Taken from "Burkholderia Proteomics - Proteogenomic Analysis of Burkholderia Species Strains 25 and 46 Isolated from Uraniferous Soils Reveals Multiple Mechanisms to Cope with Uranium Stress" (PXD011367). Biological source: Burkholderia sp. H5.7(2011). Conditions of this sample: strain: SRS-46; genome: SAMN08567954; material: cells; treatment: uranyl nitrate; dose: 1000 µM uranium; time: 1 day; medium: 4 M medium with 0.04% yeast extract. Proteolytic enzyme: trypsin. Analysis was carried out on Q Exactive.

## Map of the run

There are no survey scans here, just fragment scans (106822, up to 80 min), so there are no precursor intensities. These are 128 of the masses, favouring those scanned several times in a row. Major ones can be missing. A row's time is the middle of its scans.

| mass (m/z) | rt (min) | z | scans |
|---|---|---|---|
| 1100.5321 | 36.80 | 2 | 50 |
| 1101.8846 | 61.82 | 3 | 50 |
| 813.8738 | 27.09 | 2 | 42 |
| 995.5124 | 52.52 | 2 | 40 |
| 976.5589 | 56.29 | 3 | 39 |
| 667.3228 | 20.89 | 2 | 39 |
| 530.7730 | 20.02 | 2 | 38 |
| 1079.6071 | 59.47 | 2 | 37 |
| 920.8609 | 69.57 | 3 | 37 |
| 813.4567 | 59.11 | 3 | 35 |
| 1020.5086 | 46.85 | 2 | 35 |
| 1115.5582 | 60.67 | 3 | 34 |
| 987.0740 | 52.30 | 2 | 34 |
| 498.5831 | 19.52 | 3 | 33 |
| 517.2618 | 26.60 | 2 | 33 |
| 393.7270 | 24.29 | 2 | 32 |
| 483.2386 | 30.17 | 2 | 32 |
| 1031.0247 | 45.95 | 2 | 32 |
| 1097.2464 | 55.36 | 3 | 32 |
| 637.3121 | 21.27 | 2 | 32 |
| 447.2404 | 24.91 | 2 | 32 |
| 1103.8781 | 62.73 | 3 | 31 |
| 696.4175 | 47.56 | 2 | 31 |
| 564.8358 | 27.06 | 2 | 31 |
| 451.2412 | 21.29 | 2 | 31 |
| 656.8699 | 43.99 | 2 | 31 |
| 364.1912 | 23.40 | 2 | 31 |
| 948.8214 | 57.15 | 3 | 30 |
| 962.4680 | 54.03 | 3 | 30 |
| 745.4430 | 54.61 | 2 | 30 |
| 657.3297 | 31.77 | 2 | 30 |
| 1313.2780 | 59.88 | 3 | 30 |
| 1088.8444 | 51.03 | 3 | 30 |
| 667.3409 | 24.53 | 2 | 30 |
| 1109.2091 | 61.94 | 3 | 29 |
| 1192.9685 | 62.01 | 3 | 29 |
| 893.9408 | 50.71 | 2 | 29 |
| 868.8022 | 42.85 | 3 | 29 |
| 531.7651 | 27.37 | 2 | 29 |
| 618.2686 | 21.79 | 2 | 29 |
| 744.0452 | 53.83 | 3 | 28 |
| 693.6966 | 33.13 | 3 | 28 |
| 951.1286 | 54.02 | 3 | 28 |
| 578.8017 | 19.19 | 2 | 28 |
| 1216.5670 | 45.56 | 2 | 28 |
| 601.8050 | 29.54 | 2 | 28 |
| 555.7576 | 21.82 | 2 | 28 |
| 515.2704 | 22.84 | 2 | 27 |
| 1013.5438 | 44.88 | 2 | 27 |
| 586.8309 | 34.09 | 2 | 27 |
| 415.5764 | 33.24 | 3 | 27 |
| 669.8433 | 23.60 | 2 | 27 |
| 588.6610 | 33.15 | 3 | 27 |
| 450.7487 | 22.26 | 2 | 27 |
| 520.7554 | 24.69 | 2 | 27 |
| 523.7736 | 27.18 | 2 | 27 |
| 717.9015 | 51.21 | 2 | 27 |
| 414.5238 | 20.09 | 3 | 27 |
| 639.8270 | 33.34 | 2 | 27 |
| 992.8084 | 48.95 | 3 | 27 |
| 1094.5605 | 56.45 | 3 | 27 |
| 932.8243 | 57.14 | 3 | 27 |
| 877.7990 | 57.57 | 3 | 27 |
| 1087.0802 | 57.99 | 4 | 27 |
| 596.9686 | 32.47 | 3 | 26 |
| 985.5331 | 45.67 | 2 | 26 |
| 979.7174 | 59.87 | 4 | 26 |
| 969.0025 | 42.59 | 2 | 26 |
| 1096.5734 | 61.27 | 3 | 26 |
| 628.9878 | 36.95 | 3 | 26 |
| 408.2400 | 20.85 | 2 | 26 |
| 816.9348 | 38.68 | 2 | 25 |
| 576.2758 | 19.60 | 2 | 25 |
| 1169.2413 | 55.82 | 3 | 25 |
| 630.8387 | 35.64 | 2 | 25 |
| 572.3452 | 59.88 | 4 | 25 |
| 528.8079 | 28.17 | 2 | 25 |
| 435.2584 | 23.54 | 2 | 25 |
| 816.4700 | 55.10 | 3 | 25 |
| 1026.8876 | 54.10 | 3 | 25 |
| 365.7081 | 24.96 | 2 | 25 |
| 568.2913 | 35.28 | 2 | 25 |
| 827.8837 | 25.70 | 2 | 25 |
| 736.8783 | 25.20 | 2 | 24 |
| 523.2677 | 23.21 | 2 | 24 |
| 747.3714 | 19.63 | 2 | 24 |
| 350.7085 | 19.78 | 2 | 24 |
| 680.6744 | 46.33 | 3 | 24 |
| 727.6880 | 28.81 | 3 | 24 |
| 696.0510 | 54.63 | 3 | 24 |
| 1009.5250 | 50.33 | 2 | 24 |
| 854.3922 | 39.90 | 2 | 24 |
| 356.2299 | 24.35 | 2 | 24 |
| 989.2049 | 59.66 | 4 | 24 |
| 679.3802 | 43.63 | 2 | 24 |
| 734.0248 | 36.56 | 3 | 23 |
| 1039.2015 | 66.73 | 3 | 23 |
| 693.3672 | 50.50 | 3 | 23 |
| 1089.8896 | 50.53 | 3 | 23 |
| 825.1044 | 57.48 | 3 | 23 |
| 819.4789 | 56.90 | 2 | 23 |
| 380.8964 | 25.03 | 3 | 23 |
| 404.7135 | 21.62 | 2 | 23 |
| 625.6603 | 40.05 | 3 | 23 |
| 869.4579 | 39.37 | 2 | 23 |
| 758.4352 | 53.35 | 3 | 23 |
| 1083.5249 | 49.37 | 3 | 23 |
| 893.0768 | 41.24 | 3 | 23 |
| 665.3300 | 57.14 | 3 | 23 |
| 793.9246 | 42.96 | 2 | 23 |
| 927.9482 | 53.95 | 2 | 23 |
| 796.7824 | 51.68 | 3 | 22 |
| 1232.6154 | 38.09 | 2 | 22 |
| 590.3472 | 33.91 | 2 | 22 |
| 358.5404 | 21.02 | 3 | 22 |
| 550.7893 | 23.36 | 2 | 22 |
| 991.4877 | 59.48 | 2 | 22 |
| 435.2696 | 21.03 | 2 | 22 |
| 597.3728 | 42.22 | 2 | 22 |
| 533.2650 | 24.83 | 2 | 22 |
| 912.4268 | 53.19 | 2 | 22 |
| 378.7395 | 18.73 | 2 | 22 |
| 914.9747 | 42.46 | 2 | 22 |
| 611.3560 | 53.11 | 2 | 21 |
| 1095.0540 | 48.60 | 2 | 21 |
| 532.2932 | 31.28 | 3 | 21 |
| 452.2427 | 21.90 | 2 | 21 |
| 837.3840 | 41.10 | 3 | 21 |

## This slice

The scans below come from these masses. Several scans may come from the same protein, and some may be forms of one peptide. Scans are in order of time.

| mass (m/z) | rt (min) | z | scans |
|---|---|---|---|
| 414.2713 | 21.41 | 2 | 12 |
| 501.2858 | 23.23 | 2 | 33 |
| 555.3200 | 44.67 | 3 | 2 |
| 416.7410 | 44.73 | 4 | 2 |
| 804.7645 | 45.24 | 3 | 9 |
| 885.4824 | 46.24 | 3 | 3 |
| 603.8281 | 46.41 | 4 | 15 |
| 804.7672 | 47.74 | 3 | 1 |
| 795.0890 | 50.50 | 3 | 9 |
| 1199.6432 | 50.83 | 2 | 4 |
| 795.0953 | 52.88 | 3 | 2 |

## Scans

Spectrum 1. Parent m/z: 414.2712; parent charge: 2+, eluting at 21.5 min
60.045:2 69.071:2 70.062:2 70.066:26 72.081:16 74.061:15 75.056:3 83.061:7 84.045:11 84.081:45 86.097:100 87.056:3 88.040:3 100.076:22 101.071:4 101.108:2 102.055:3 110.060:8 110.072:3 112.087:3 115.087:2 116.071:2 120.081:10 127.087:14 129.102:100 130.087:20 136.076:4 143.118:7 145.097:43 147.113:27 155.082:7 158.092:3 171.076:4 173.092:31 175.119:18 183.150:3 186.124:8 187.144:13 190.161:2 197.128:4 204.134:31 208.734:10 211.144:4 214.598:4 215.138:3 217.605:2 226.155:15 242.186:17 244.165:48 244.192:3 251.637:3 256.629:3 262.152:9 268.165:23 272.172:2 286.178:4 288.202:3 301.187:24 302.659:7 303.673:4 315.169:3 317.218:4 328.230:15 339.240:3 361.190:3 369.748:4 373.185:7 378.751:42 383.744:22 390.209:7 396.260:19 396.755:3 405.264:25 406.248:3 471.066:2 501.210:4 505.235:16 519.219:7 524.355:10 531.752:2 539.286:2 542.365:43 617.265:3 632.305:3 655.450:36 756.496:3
Best hit: ATLKPLGK, 99%
Protein: OmpA-like domain-containing protein (WK53_21615, A0AAW3NJX5, Burkholderia ubonensis)
Fragment ions: 147.113 y1+, 204.134 y2+, 317.218 y3+, 542.365 y5+, 655.450 y6+, 328.230 y6++, 756.496 y7+, 378.751 y7++, 173.092 b2+, 286.178 b3+, 129.102 y1-H2O+, 130.087 y1-NH3+, 186.124 y2-H2O+, 369.748 y7-H2O++, 155.082 b2-H2O+, 268.165 b3-H2O+, 396.260 b4-H2O+, 145.097 a2+, 405.264 p-H2O++, 183.150 int(PL-CO), 187.144 int(TL-CO), 197.128 int(TL-H2O), 211.144 int(PL), 215.138 int(TL), 226.155 int(KP), 242.186 int(LK), 339.240 int(LKP), 70.066 imm P, 74.061 imm T, 84.081 imm K-NH3, 86.097 imm L/I, 101.108 imm K

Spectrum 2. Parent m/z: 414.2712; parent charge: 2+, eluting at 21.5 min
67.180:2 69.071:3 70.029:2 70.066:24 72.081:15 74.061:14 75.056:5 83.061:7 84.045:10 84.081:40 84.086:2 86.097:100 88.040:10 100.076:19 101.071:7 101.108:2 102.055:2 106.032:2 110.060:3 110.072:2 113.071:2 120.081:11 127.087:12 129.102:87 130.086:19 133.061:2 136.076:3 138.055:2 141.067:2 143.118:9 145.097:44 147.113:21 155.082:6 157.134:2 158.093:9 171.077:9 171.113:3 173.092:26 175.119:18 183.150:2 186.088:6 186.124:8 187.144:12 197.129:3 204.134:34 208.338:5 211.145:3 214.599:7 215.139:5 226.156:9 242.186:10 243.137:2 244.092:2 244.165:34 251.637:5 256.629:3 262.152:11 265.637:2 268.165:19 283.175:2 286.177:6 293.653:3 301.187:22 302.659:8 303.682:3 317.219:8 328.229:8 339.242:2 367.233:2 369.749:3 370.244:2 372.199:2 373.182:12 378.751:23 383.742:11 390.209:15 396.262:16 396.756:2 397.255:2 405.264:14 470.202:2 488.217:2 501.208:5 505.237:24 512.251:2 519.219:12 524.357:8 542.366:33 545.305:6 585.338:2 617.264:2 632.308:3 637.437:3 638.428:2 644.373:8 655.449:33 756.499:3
The same precursor as scan 1 and at about the same time. The peaks in common include scan 1's y1+, y2+, y3+, y5+, y6+, y6++, y7+ and y7++.
Best hit: ATLKPLGK, 99%
Protein: OmpA-like domain-containing protein (WK53_21615, A0AAW3NJX5, Burkholderia ubonensis)
Fragment ions: 147.113 y1+, 204.134 y2+, 317.219 y3+, 542.366 y5+, 655.449 y6+, 328.229 y6++, 756.499 y7+, 378.751 y7++, 173.092 b2+, 286.177 b3+, 129.102 y1-H2O+, 130.086 y1-NH3+, 186.124 y2-H2O+, 638.428 y6-NH3+, 369.749 y7-H2O++, 155.082 b2-H2O+, 268.165 b3-H2O+, 396.262 b4-H2O+, 145.097 a2+, 405.264 p-H2O++, 143.118 int(LG-CO), 171.113 int(LG), 183.150 int(PL-CO), 187.144 int(TL-CO), 197.129 int(TL-H2O), 211.145 int(PL), 215.139 int(TL), 226.156 int(KP), 242.186 int(LK), 70.066 imm P, 74.061 imm T, 84.081 imm K-NH3, 86.097 imm L/I, 101.108 imm K

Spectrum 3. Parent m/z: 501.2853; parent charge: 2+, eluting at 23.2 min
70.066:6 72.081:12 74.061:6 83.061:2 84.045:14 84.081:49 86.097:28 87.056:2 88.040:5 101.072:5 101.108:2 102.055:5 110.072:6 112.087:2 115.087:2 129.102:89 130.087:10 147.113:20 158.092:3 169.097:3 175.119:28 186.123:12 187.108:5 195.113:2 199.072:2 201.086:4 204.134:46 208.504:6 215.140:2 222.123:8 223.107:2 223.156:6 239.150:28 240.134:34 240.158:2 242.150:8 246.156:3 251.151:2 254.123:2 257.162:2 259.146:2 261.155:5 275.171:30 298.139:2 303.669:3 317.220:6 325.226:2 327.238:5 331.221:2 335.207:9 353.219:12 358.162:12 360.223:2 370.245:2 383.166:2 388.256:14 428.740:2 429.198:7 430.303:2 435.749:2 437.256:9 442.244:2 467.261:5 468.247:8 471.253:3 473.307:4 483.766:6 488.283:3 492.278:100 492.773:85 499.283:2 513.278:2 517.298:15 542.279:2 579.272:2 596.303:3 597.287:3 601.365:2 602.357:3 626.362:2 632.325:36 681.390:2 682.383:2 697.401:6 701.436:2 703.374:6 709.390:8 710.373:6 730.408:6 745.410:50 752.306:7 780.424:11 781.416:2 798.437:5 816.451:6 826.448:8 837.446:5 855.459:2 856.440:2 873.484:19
Best hit: unidentified

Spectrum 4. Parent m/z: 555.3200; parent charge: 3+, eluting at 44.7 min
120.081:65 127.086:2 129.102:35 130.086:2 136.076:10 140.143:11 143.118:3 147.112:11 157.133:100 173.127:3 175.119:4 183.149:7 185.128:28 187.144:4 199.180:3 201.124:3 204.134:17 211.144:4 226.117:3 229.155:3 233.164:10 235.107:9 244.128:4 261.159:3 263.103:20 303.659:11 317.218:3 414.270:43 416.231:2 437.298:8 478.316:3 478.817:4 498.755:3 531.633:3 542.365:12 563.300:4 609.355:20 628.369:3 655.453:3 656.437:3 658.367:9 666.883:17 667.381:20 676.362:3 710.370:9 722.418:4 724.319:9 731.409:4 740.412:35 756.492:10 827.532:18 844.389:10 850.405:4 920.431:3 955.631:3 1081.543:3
Relative to scan 1, this peptide measures about 836.41 Da heavier. The peaks in common include scan 1's y1+, y2+, y3+, y5+, y6+ and y7+.
Best hit: ALFDFDKATLKPLGK, 99%
Protein: OmpA-like domain-containing protein (WK53_21615, A0AAW3NJX5, Burkholderia ubonensis)
Fragment ions: 147.112 y1+, 204.134 y2+, 317.218 y3+, 414.270 y4+, 542.365 y5+, 655.453 y6+, 756.492 y7+, 827.532 y8+, 955.631 y9+, 478.316 y9++, 609.355 y11++, 666.883 y12++, 740.412 y13++, 185.128 b2+, 129.102 y1-H2O+, 130.086 y1-NH3+, 658.367 y12-NH3++, 731.409 y13-H2O++, 157.133 a2+, 183.149 int(PL-CO), 211.144 int(PL), 233.164 int(LF-CO), 235.107 int(FD-CO), 244.128 int(DK), 261.159 int(LF), 263.103 int(FD), 120.081 imm F, 478.817 y9++ iso1, 667.381 y12++ iso1

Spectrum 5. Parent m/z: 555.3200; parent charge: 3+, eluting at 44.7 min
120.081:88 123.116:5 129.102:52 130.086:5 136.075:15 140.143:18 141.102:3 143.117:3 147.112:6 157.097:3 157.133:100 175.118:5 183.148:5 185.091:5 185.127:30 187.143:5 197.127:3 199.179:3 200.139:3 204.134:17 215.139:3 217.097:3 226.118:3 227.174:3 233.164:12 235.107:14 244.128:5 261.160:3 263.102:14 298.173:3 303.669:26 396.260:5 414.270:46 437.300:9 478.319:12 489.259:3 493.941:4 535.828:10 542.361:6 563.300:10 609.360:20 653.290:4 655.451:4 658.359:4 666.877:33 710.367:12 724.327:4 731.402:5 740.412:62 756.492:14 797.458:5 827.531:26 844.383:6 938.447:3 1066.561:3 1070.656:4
Same precursor as scan 4 and at about the same time. The peaks in common include that scan's y5+, y6+, y7+, y8+, y9++, y11++, y12++ and y13++.
Best hit: ALFDFDKATLKPLGK, 99%
Protein: OmpA-like domain-containing protein (WK53_21615, A0AAW3NJX5, Burkholderia ubonensis)
Fragment ions: 147.112 y1+, 204.134 y2+, 414.270 y4+, 542.361 y5+, 655.451 y6+, 756.492 y7+, 827.531 y8+, 478.319 y9++, 1070.656 y10+, 535.828 y10++, 609.360 y11++, 666.877 y12++, 740.412 y13++, 493.941 y13+++, 185.127 b2+, 129.102 y1-H2O+, 130.086 y1-NH3+, 396.260 y4-H2O+, 658.359 y12-NH3++, 731.402 y13-H2O++, 157.133 a2+, 187.143 int(TL-CO), 197.127 int(TL-H2O), 200.139 int(KA), 215.139 int(TL), 233.164 int(LF-CO), 235.107 int(FD-CO), 244.128 int(DK), 261.160 int(LF), 263.102 int(FD), 120.081 imm F

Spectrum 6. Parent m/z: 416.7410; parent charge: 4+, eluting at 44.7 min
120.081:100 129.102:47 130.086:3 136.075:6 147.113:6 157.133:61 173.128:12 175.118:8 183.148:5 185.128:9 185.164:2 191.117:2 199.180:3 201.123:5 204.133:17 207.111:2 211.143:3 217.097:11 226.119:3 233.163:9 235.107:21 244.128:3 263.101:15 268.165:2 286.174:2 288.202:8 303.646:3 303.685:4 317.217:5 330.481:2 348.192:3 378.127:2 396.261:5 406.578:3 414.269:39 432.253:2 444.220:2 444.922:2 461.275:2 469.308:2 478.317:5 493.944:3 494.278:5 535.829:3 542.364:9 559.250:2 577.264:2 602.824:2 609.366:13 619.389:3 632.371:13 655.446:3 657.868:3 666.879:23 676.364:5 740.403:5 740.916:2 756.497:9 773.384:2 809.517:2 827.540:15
Same neutral mass as scan 4, in a different charge state and at about the same time. Recurring here: that scan's y5+, y6+, y7+, y8+, y9++, y11++, y12++ and y13++.
Best hit: ALFDFDKATLKPLGK, 99%
Protein: OmpA-like domain-containing protein (WK53_21615, A0AAW3NJX5, Burkholderia ubonensis)
Fragment ions: 147.113 y1+, 204.133 y2+, 317.217 y3+, 414.269 y4+, 542.364 y5+, 655.446 y6+, 756.497 y7+, 827.540 y8+, 478.317 y9++, 535.829 y10++, 609.366 y11++, 406.578 y11+++, 666.879 y12++, 444.922 y12+++, 740.403 y13++, 493.944 y13+++, 185.128 b2+, 129.102 y1-H2O+, 130.086 y1-NH3+, 396.261 y4-H2O+, 809.517 y8-H2O+, 469.308 y9-H2O++, 657.868 y12-H2O++, 157.133 a2+, 183.148 int(PL-CO), 211.143 int(PL), 235.107 int(FD-CO), 244.128 int(DK), 263.101 int(FD), 268.165 int(PLG), 286.174 int(ATL), 378.127 int(DFD), 120.081 imm F

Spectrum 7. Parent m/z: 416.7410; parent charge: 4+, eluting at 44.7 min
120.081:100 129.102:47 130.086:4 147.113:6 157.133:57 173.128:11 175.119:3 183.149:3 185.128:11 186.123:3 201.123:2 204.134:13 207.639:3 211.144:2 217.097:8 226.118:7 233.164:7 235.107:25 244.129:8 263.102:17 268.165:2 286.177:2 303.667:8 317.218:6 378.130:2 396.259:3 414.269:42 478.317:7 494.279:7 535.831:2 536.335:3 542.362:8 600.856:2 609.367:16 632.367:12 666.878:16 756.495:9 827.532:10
The same precursor as scan 6 and at about the same time. Recurring here: scan 6's y4+, y5+, y7+, y8+, y9++, y10++, y11++ and y12++.
Best hit: ALFDFDKATLKPLGK, 99%
Protein: OmpA-like domain-containing protein (WK53_21615, A0AAW3NJX5, Burkholderia ubonensis)
Fragment ions: 147.113 y1+, 204.134 y2+, 317.218 y3+, 414.269 y4+, 207.639 y4++, 542.362 y5+, 756.495 y7+, 827.532 y8+, 478.317 y9++, 535.831 y10++, 609.367 y11++, 666.878 y12++, 185.128 b2+, 129.102 y1-H2O+, 130.086 y1-NH3+, 186.123 y2-H2O+, 396.259 y4-H2O+, 600.856 y11-NH3++, 157.133 a2+, 183.149 int(PL-CO), 211.144 int(PL), 235.107 int(FD-CO), 244.129 int(DK), 263.102 int(FD), 268.165 int(PLG), 286.177 int(ATL), 378.130 int(DFD), 120.081 imm F

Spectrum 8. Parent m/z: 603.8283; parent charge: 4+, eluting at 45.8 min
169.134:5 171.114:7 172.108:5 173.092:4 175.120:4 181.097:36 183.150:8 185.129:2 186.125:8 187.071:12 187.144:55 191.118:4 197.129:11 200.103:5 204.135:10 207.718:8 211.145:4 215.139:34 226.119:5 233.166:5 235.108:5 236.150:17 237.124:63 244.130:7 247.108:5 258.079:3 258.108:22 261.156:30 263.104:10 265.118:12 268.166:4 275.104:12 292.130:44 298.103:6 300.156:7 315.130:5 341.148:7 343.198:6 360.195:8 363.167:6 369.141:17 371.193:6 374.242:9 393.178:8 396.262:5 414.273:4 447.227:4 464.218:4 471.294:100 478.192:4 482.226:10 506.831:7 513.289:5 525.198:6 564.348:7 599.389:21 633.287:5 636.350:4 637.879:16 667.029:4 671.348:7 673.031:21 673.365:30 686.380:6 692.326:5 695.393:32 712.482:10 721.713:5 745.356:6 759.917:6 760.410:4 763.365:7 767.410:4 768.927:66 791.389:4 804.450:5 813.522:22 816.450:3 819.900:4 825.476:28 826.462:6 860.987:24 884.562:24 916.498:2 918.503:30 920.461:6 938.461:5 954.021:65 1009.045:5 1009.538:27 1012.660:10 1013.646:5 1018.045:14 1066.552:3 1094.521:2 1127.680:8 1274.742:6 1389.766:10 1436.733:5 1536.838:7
Best hit: no peptide assigned

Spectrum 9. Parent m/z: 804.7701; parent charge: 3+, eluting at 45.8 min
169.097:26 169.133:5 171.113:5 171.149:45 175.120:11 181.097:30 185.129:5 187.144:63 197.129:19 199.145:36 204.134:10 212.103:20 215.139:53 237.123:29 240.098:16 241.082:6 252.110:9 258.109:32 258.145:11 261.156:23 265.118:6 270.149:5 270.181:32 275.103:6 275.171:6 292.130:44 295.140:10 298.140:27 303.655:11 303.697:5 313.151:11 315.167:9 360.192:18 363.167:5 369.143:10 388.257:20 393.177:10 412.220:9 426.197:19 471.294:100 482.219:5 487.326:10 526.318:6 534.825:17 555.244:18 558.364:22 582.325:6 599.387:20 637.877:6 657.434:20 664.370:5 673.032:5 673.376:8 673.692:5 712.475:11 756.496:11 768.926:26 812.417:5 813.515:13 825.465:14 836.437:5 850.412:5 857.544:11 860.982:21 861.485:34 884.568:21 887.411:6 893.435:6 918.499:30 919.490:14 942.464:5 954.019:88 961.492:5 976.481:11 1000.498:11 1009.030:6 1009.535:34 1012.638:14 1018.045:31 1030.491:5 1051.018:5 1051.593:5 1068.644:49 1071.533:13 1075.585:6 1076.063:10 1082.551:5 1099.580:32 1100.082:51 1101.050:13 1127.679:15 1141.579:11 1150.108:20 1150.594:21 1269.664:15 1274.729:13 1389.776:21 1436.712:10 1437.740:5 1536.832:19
Best hit: unassigned

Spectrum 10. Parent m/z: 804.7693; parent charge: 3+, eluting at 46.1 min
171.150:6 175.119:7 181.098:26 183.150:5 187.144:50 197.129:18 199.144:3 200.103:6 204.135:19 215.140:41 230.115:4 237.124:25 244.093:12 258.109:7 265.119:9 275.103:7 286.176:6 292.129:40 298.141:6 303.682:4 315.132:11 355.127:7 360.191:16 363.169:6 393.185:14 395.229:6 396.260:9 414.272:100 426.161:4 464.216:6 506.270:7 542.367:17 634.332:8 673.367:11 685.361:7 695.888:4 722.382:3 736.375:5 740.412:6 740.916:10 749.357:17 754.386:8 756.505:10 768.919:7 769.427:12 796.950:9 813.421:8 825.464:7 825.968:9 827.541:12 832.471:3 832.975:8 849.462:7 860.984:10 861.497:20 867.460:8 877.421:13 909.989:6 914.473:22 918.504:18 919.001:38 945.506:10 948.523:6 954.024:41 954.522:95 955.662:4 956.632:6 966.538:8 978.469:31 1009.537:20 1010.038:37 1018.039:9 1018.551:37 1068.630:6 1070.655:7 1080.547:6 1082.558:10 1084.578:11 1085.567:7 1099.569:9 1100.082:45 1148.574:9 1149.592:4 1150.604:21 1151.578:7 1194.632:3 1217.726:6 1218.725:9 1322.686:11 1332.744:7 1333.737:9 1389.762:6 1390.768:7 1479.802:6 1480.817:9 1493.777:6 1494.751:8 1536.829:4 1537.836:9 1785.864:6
Relative to scan 4, the neutral mass is about 748.35 Da heavier. Shared peaks include that scan's y2+, y4+, y5+, y7+, y8+ and y13++.
Best hit: ITYQAD[Carbamidomethyl]ALFDFDKATLKPLGK, 70%; or none of these, 30%
Protein: OmpA-like domain-containing protein (WK53_21615, A0AAW3NJX5, Burkholderia ubonensis), if the peptide is right
Fragment ions: 204.135 y2+, 414.272 y4+, 542.367 y5+, 756.505 y7+, 827.541 y8+, 1070.655 y10+, 1217.726 y11+, 1332.744 y12+, 1479.802 y13+, 740.412 y13++, 796.950 y14++, 832.471 y15++, 918.504 y16++, 954.024 y17++, 1018.039 y18++, 1099.569 y19++, 215.140 b2+, 506.270 b4+, 749.357 b6+, 1080.547 b9+, 396.260 y4-H2O+, 909.989 y16-NH3++, 945.506 y17-NH3++, 1009.537 y18-NH3++, 197.129 b2-H2O+, 360.191 b3-H2O+, 187.144 a2+, 286.176 int(ATL), 315.132 int(AD[Carbamidomethyl]A), 363.169 int(YQA), 464.216 int(TYQA), 740.916 y13++ iso1, 919.001 y16++ iso1, 1010.038 y18-NH3++ iso1, 1218.725 y11+ iso1, 1333.737 y12+ iso1, 1480.817 y13+ iso1

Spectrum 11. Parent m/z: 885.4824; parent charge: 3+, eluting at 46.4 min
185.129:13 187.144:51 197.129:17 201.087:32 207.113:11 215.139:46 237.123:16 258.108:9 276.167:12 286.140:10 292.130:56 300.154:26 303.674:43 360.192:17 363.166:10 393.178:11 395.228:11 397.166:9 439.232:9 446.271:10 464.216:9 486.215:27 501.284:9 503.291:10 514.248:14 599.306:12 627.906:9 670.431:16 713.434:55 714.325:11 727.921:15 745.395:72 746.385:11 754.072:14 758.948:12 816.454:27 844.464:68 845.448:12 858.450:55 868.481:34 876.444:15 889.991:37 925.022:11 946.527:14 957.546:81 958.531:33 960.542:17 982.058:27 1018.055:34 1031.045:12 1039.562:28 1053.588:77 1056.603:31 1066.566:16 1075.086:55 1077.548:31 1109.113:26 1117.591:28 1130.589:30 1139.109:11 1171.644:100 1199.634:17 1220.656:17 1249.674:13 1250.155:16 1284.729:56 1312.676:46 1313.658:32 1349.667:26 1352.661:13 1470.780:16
Best hit: ITYQADALFDFDKATLKPLGKQK[Carbamyl], 45%; or ITYQADALFDFDKATLKPLGK[Carbamyl]QK, 40%
The doubt is over which residue is modified.
Protein: OmpA-like domain-containing protein (WK53_21615, A0AAW3NJX5, Burkholderia ubonensis)
Fragment ions for the first candidate: 446.271 y3+, 503.291 y4+, 713.434 y6+, 627.906 y11++, 758.948 y13++, 816.454 y14++, 889.991 y15++, 946.527 y16++, 982.058 y17++, 1039.562 y18++, 1075.086 y19++, 1139.109 y20++, 1220.656 y21++, 215.139 b2+, 876.444 b8+, 1031.045 y18-NH3++, 1066.566 y19-NH3++, 1130.589 y20-NH3++, 197.129 b2-H2O+, 360.192 b3-H2O+, 858.450 b8-H2O+, 187.144 a2+, 258.108 int(ADA), 300.154 int(DAL), 363.166 int(YQA), 393.178 int(TYQ), 464.216 int(TYQA)

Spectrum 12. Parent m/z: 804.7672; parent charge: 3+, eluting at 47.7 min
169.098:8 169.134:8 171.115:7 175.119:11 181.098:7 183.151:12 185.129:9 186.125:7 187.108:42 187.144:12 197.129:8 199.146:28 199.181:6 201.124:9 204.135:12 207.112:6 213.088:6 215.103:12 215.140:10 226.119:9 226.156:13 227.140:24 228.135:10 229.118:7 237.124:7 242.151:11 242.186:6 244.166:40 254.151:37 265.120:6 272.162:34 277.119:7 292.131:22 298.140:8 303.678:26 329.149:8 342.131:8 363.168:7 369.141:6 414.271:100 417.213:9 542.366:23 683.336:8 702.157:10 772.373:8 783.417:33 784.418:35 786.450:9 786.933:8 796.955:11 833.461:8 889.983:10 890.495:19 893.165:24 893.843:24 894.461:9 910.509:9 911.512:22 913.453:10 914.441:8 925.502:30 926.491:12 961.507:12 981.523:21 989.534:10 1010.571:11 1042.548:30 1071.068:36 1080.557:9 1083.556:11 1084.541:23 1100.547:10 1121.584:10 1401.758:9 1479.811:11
Compared with scan 4, the neutral mass is about 748.34 Da heavier. The peaks in common include scan 4's y2+, y4+ and y5+.
Best hit: [Carbamidomethyl]-ITYQADALFDFDKATLKPLGK, 80%; or none of these, 20%
Protein: OmpA-like domain-containing protein (WK53_21615, A0AAW3NJX5, Burkholderia ubonensis), if the peptide is right
Fragment ions: 204.135 y2+, 414.271 y4+, 542.366 y5+, 1479.811 y13+, 796.955 y14++, 889.983 y16++, 925.502 y17++, 989.534 y18++, 1071.068 y19++, 1121.584 y20++, 171.115 b1+, 272.162 b2+, 1080.557 b9+, 186.125 y2-H2O+, 187.108 y2-NH3+, 254.151 b2-H2O+, 417.213 b3-H2O+, 244.166 a2+, 363.168 int(YQA)

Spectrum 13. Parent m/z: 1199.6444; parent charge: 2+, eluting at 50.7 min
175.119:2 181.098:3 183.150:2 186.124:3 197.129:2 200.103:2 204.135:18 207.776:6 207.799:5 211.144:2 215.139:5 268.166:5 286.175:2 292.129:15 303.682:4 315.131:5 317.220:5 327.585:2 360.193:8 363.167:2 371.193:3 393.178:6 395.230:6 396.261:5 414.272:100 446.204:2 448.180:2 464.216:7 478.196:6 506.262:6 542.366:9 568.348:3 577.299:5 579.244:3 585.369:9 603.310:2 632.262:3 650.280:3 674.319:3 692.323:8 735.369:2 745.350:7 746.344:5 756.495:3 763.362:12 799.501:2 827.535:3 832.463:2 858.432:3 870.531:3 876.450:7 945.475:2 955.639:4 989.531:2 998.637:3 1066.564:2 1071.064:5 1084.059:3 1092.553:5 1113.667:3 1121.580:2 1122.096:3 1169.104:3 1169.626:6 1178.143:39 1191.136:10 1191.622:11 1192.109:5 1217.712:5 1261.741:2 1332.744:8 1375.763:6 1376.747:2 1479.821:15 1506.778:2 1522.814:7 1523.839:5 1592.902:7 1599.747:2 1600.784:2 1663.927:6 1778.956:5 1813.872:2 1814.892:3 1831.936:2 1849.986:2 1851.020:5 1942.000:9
Best hit: ITYQADALFDFDKATLK[Carbamyl]PLGK, 45%; or ITYQADALFDFDK[Carbamyl]ATLKPLGK, 40%; or none of these, 15%
The doubt is over which residue is modified.
Protein: OmpA-like domain-containing protein (WK53_21615, A0AAW3NJX5, Burkholderia ubonensis)
Fragment ions for the first candidate: 204.135 y2+, 317.220 y3+, 414.272 y4+, 585.369 y5+, 799.501 y7+, 870.531 y8+, 998.637 y9+, 1113.667 y10+, 1375.763 y12+, 1522.814 y13+, 1092.553 y19++, 215.139 b2+, 506.262 b4+, 577.299 b5+, 692.323 b6+, 763.362 b7+, 876.450 b8+, 1599.747 b14+, 1813.872 b16+, 186.124 y2-H2O+, 396.261 y4-H2O+, 568.348 y5-NH3+, 1084.059 y19-NH3++, 197.129 b2-H2O+, 360.193 b3-H2O+, 674.319 b6-H2O+, 745.350 b7-H2O+, 746.344 b7-NH3+, 858.432 b8-H2O+, 735.369 a7+, 1191.136 p-NH3++, 183.150 int(PL-CO), 200.103 int(QA), 211.144 int(PL), 268.166 int(PLG), 286.175 int(ATL), 292.129 int(YQ), 315.131 int(QAD), 363.167 int(YQA), 371.193 int(ADAL), 393.178 int(TYQ), 464.216 int(TYQA), 478.196 int(YQAD)

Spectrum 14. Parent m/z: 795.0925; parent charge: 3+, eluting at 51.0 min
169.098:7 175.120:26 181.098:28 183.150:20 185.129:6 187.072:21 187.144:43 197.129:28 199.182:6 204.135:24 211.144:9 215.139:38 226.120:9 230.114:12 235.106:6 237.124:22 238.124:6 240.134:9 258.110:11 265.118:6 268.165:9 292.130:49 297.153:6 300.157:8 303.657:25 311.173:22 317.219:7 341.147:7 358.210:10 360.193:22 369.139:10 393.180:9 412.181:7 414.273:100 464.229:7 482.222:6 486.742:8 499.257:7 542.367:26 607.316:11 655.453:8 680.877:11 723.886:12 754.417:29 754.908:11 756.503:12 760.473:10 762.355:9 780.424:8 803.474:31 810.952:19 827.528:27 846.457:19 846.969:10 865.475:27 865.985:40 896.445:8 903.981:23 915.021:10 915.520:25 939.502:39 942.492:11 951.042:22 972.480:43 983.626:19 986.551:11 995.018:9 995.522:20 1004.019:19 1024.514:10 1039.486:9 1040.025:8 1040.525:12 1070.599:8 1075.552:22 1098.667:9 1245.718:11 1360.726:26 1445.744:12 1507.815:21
Relative to scan 4, this peptide measures about 719.32 Da heavier. Shared peaks include that scan's y2+, y3+, y4+, y5+, y6+, y7+ and y8+.
Best hit: ITYQADALFDFDK[Formyl]ATLKPLGK, 90%
Protein: OmpA-like domain-containing protein (WK53_21615, A0AAW3NJX5, Burkholderia ubonensis)
Fragment ions: 204.135 y2+, 317.219 y3+, 414.273 y4+, 542.367 y5+, 655.453 y6+, 756.503 y7+, 827.528 y8+, 983.626 y9+, 1098.667 y10+, 1245.718 y11+, 1360.726 y12+, 680.877 y12++, 1507.815 y13+, 754.417 y13++, 810.952 y14++, 846.457 y15++, 903.981 y16++, 939.502 y17++, 215.139 b2+, 995.018 y18-NH3++, 197.129 b2-H2O+, 360.193 b3-H2O+, 187.144 a2+, 183.150 int(PL-CO), 185.129 int(AL), 187.072 int(AD), 211.144 int(PL), 237.124 int(TY-CO), 258.110 int(ADA), 265.118 int(TY), 268.165 int(PLG), 292.130 int(YQ), 300.157 int(DAL), 393.180 int(TYQ), 995.522 y18-NH3++ iso1

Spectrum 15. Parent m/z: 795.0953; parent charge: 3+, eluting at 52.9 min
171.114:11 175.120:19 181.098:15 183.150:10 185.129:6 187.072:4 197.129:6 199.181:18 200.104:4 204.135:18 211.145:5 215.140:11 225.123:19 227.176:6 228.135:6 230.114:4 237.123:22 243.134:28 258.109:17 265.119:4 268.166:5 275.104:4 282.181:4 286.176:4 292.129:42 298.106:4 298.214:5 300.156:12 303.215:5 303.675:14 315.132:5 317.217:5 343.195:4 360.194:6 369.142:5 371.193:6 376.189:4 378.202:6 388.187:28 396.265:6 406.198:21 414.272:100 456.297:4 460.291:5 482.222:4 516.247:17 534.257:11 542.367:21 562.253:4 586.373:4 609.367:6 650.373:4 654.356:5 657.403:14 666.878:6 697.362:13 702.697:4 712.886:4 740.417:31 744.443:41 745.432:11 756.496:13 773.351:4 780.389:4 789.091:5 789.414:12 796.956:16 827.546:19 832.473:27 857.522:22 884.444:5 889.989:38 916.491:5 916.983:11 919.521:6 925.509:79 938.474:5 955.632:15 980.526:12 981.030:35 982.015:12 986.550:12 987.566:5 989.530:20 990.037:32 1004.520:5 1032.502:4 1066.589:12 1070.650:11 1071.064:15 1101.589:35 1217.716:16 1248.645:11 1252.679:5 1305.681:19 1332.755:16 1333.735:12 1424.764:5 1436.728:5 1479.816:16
Best hit: [Formyl]-ITYQADALFDFDKATLKPLGK, 45%; or IT[Formyl]YQADALFDFDKATLKPLGK, 40%; or none of these, 15%
The doubt is over which residue is modified.
Protein: OmpA-like domain-containing protein (WK53_21615, A0AAW3NJX5, Burkholderia ubonensis)
Fragment ions for the first candidate: 204.135 y2+, 317.217 y3+, 414.272 y4+, 542.367 y5+, 756.496 y7+, 827.546 y8+, 955.632 y9+, 1070.650 y10+, 1217.716 y11+, 609.367 y11++, 1332.755 y12+, 666.878 y12++, 1479.816 y13+, 740.417 y13++, 796.956 y14++, 832.473 y15++, 889.989 y16++, 925.509 y17++, 989.530 y18++, 1071.064 y19++, 243.134 b2+, 406.198 b3+, 534.257 b4+, 916.491 y17-H2O++, 916.983 y17-NH3++, 980.526 y18-H2O++, 981.030 y18-NH3++, 225.123 b2-H2O+, 388.187 b3-H2O+, 516.247 b4-H2O+, 773.351 b7-H2O+, 215.140 a2+, 378.202 a3+, 789.091 p-H2O+++, 789.414 p-NH3+++, 171.114 int(LG), 183.150 int(PL-CO), 185.129 int(AL), 187.072 int(AD), 200.104 int(QA), 211.145 int(PL), 237.123 int(TY-CO), 258.109 int(ADA), 265.119 int(TY), 268.166 int(PLG), 286.176 int(ATL), 292.129 int(YQ), 300.156 int(DAL), 315.132 int(QAD), 371.193 int(ADAL), 376.189 int(LFD), 990.037 y18++ iso1

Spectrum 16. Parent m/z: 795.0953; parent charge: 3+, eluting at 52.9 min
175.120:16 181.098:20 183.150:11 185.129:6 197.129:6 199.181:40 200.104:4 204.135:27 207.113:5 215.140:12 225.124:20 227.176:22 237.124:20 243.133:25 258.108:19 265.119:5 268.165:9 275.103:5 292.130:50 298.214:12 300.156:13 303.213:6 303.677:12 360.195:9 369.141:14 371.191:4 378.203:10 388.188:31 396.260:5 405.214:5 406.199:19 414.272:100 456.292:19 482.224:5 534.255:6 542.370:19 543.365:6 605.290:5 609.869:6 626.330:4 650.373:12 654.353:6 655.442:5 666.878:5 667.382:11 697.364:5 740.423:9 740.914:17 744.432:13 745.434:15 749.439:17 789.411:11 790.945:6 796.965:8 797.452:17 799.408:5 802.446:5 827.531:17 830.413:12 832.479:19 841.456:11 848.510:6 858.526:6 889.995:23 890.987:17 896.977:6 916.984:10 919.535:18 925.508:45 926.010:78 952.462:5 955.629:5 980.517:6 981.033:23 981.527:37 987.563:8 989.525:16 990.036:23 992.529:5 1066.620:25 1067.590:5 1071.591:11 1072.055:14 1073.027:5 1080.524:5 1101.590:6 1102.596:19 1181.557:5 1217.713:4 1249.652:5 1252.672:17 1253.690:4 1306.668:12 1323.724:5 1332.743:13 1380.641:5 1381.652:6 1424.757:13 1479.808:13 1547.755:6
The same precursor as scan 14, but 2 min later. A modification may sit on another residue here, which would move the fragments between the two sites. The peaks in common include scan 14's y2+, y4+, y5+, y6+ and y8+.
Best hit: [Formyl]-ITYQADALFDFDKATLKPLGK, 60%; or IT[Formyl]YQADALFDFDKATLKPLGK, 30%; or none of these, 10%
The doubt is over which residue is modified.
Protein: OmpA-like domain-containing protein (WK53_21615, A0AAW3NJX5, Burkholderia ubonensis)
Fragment ions for the first candidate: 204.135 y2+, 414.272 y4+, 542.370 y5+, 655.442 y6+, 827.531 y8+, 955.629 y9+, 1217.713 y11+, 1332.743 y12+, 666.878 y12++, 1479.808 y13+, 740.423 y13++, 796.965 y14++, 832.479 y15++, 889.995 y16++, 925.508 y17++, 989.525 y18++, 243.133 b2+, 406.199 b3+, 534.255 b4+, 605.290 b5+, 396.260 y4-H2O+, 916.984 y17-NH3++, 980.517 y18-H2O++, 981.033 y18-NH3++, 225.124 b2-H2O+, 388.188 b3-H2O+, 215.140 a2+, 378.203 a3+, 789.411 p-NH3+++, 258.108 int(ADA), 268.165 int(PLG), 300.156 int(DAL), 371.191 int(ADAL), 926.010 y17++ iso1, 981.527 y18-NH3++ iso1, 990.036 y18++ iso1

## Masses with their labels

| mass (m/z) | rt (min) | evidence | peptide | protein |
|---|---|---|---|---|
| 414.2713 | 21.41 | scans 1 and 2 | ATLKPLGK | OmpA-like domain-containing protein (A0AAW3NJX5) |
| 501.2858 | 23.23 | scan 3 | unlabelled | - |
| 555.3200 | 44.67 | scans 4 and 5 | ALFDFDKATLKPLGK | OmpA-like domain-containing protein (A0AAW3NJX5) |
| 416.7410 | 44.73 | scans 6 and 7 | ALFDFDKATLKPLGK | OmpA-like domain-containing protein (A0AAW3NJX5) |
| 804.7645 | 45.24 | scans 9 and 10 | ITYQAD[Carbamidomethyl]ALFDFDKATLKPLGK (uncertain) | OmpA-like domain-containing protein (A0AAW3NJX5), if the peptide is right |
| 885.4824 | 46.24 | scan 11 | ITYQADALFDFDKATLKPLGKQK[Carbamyl] (site uncertain) | OmpA-like domain-containing protein (A0AAW3NJX5) |
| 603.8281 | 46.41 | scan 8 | unlabelled | - |
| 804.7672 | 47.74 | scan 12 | [Carbamidomethyl]-ITYQADALFDFDKATLKPLGK (uncertain) | OmpA-like domain-containing protein (A0AAW3NJX5), if the peptide is right |
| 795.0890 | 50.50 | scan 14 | ITYQADALFDFDK[Formyl]ATLKPLGK | OmpA-like domain-containing protein (A0AAW3NJX5) |
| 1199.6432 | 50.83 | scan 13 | ITYQADALFDFDKATLK[Carbamyl]PLGK (site uncertain) | OmpA-like domain-containing protein (A0AAW3NJX5) |
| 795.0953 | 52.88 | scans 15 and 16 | [Formyl]-ITYQADALFDFDKATLKPLGK (site uncertain) | OmpA-like domain-containing protein (A0AAW3NJX5) |

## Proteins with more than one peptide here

- Scans 1, 2, 4, 5, 6, 7, 11, 13, 14, 15 and 16: 4 peptides of OmpA-like domain-containing protein (WK53_21615, A0AAW3NJX5, Burkholderia ubonensis). These scans cover residues 94-116 of its 223 residues. Scans 10 and 12 may belong here too.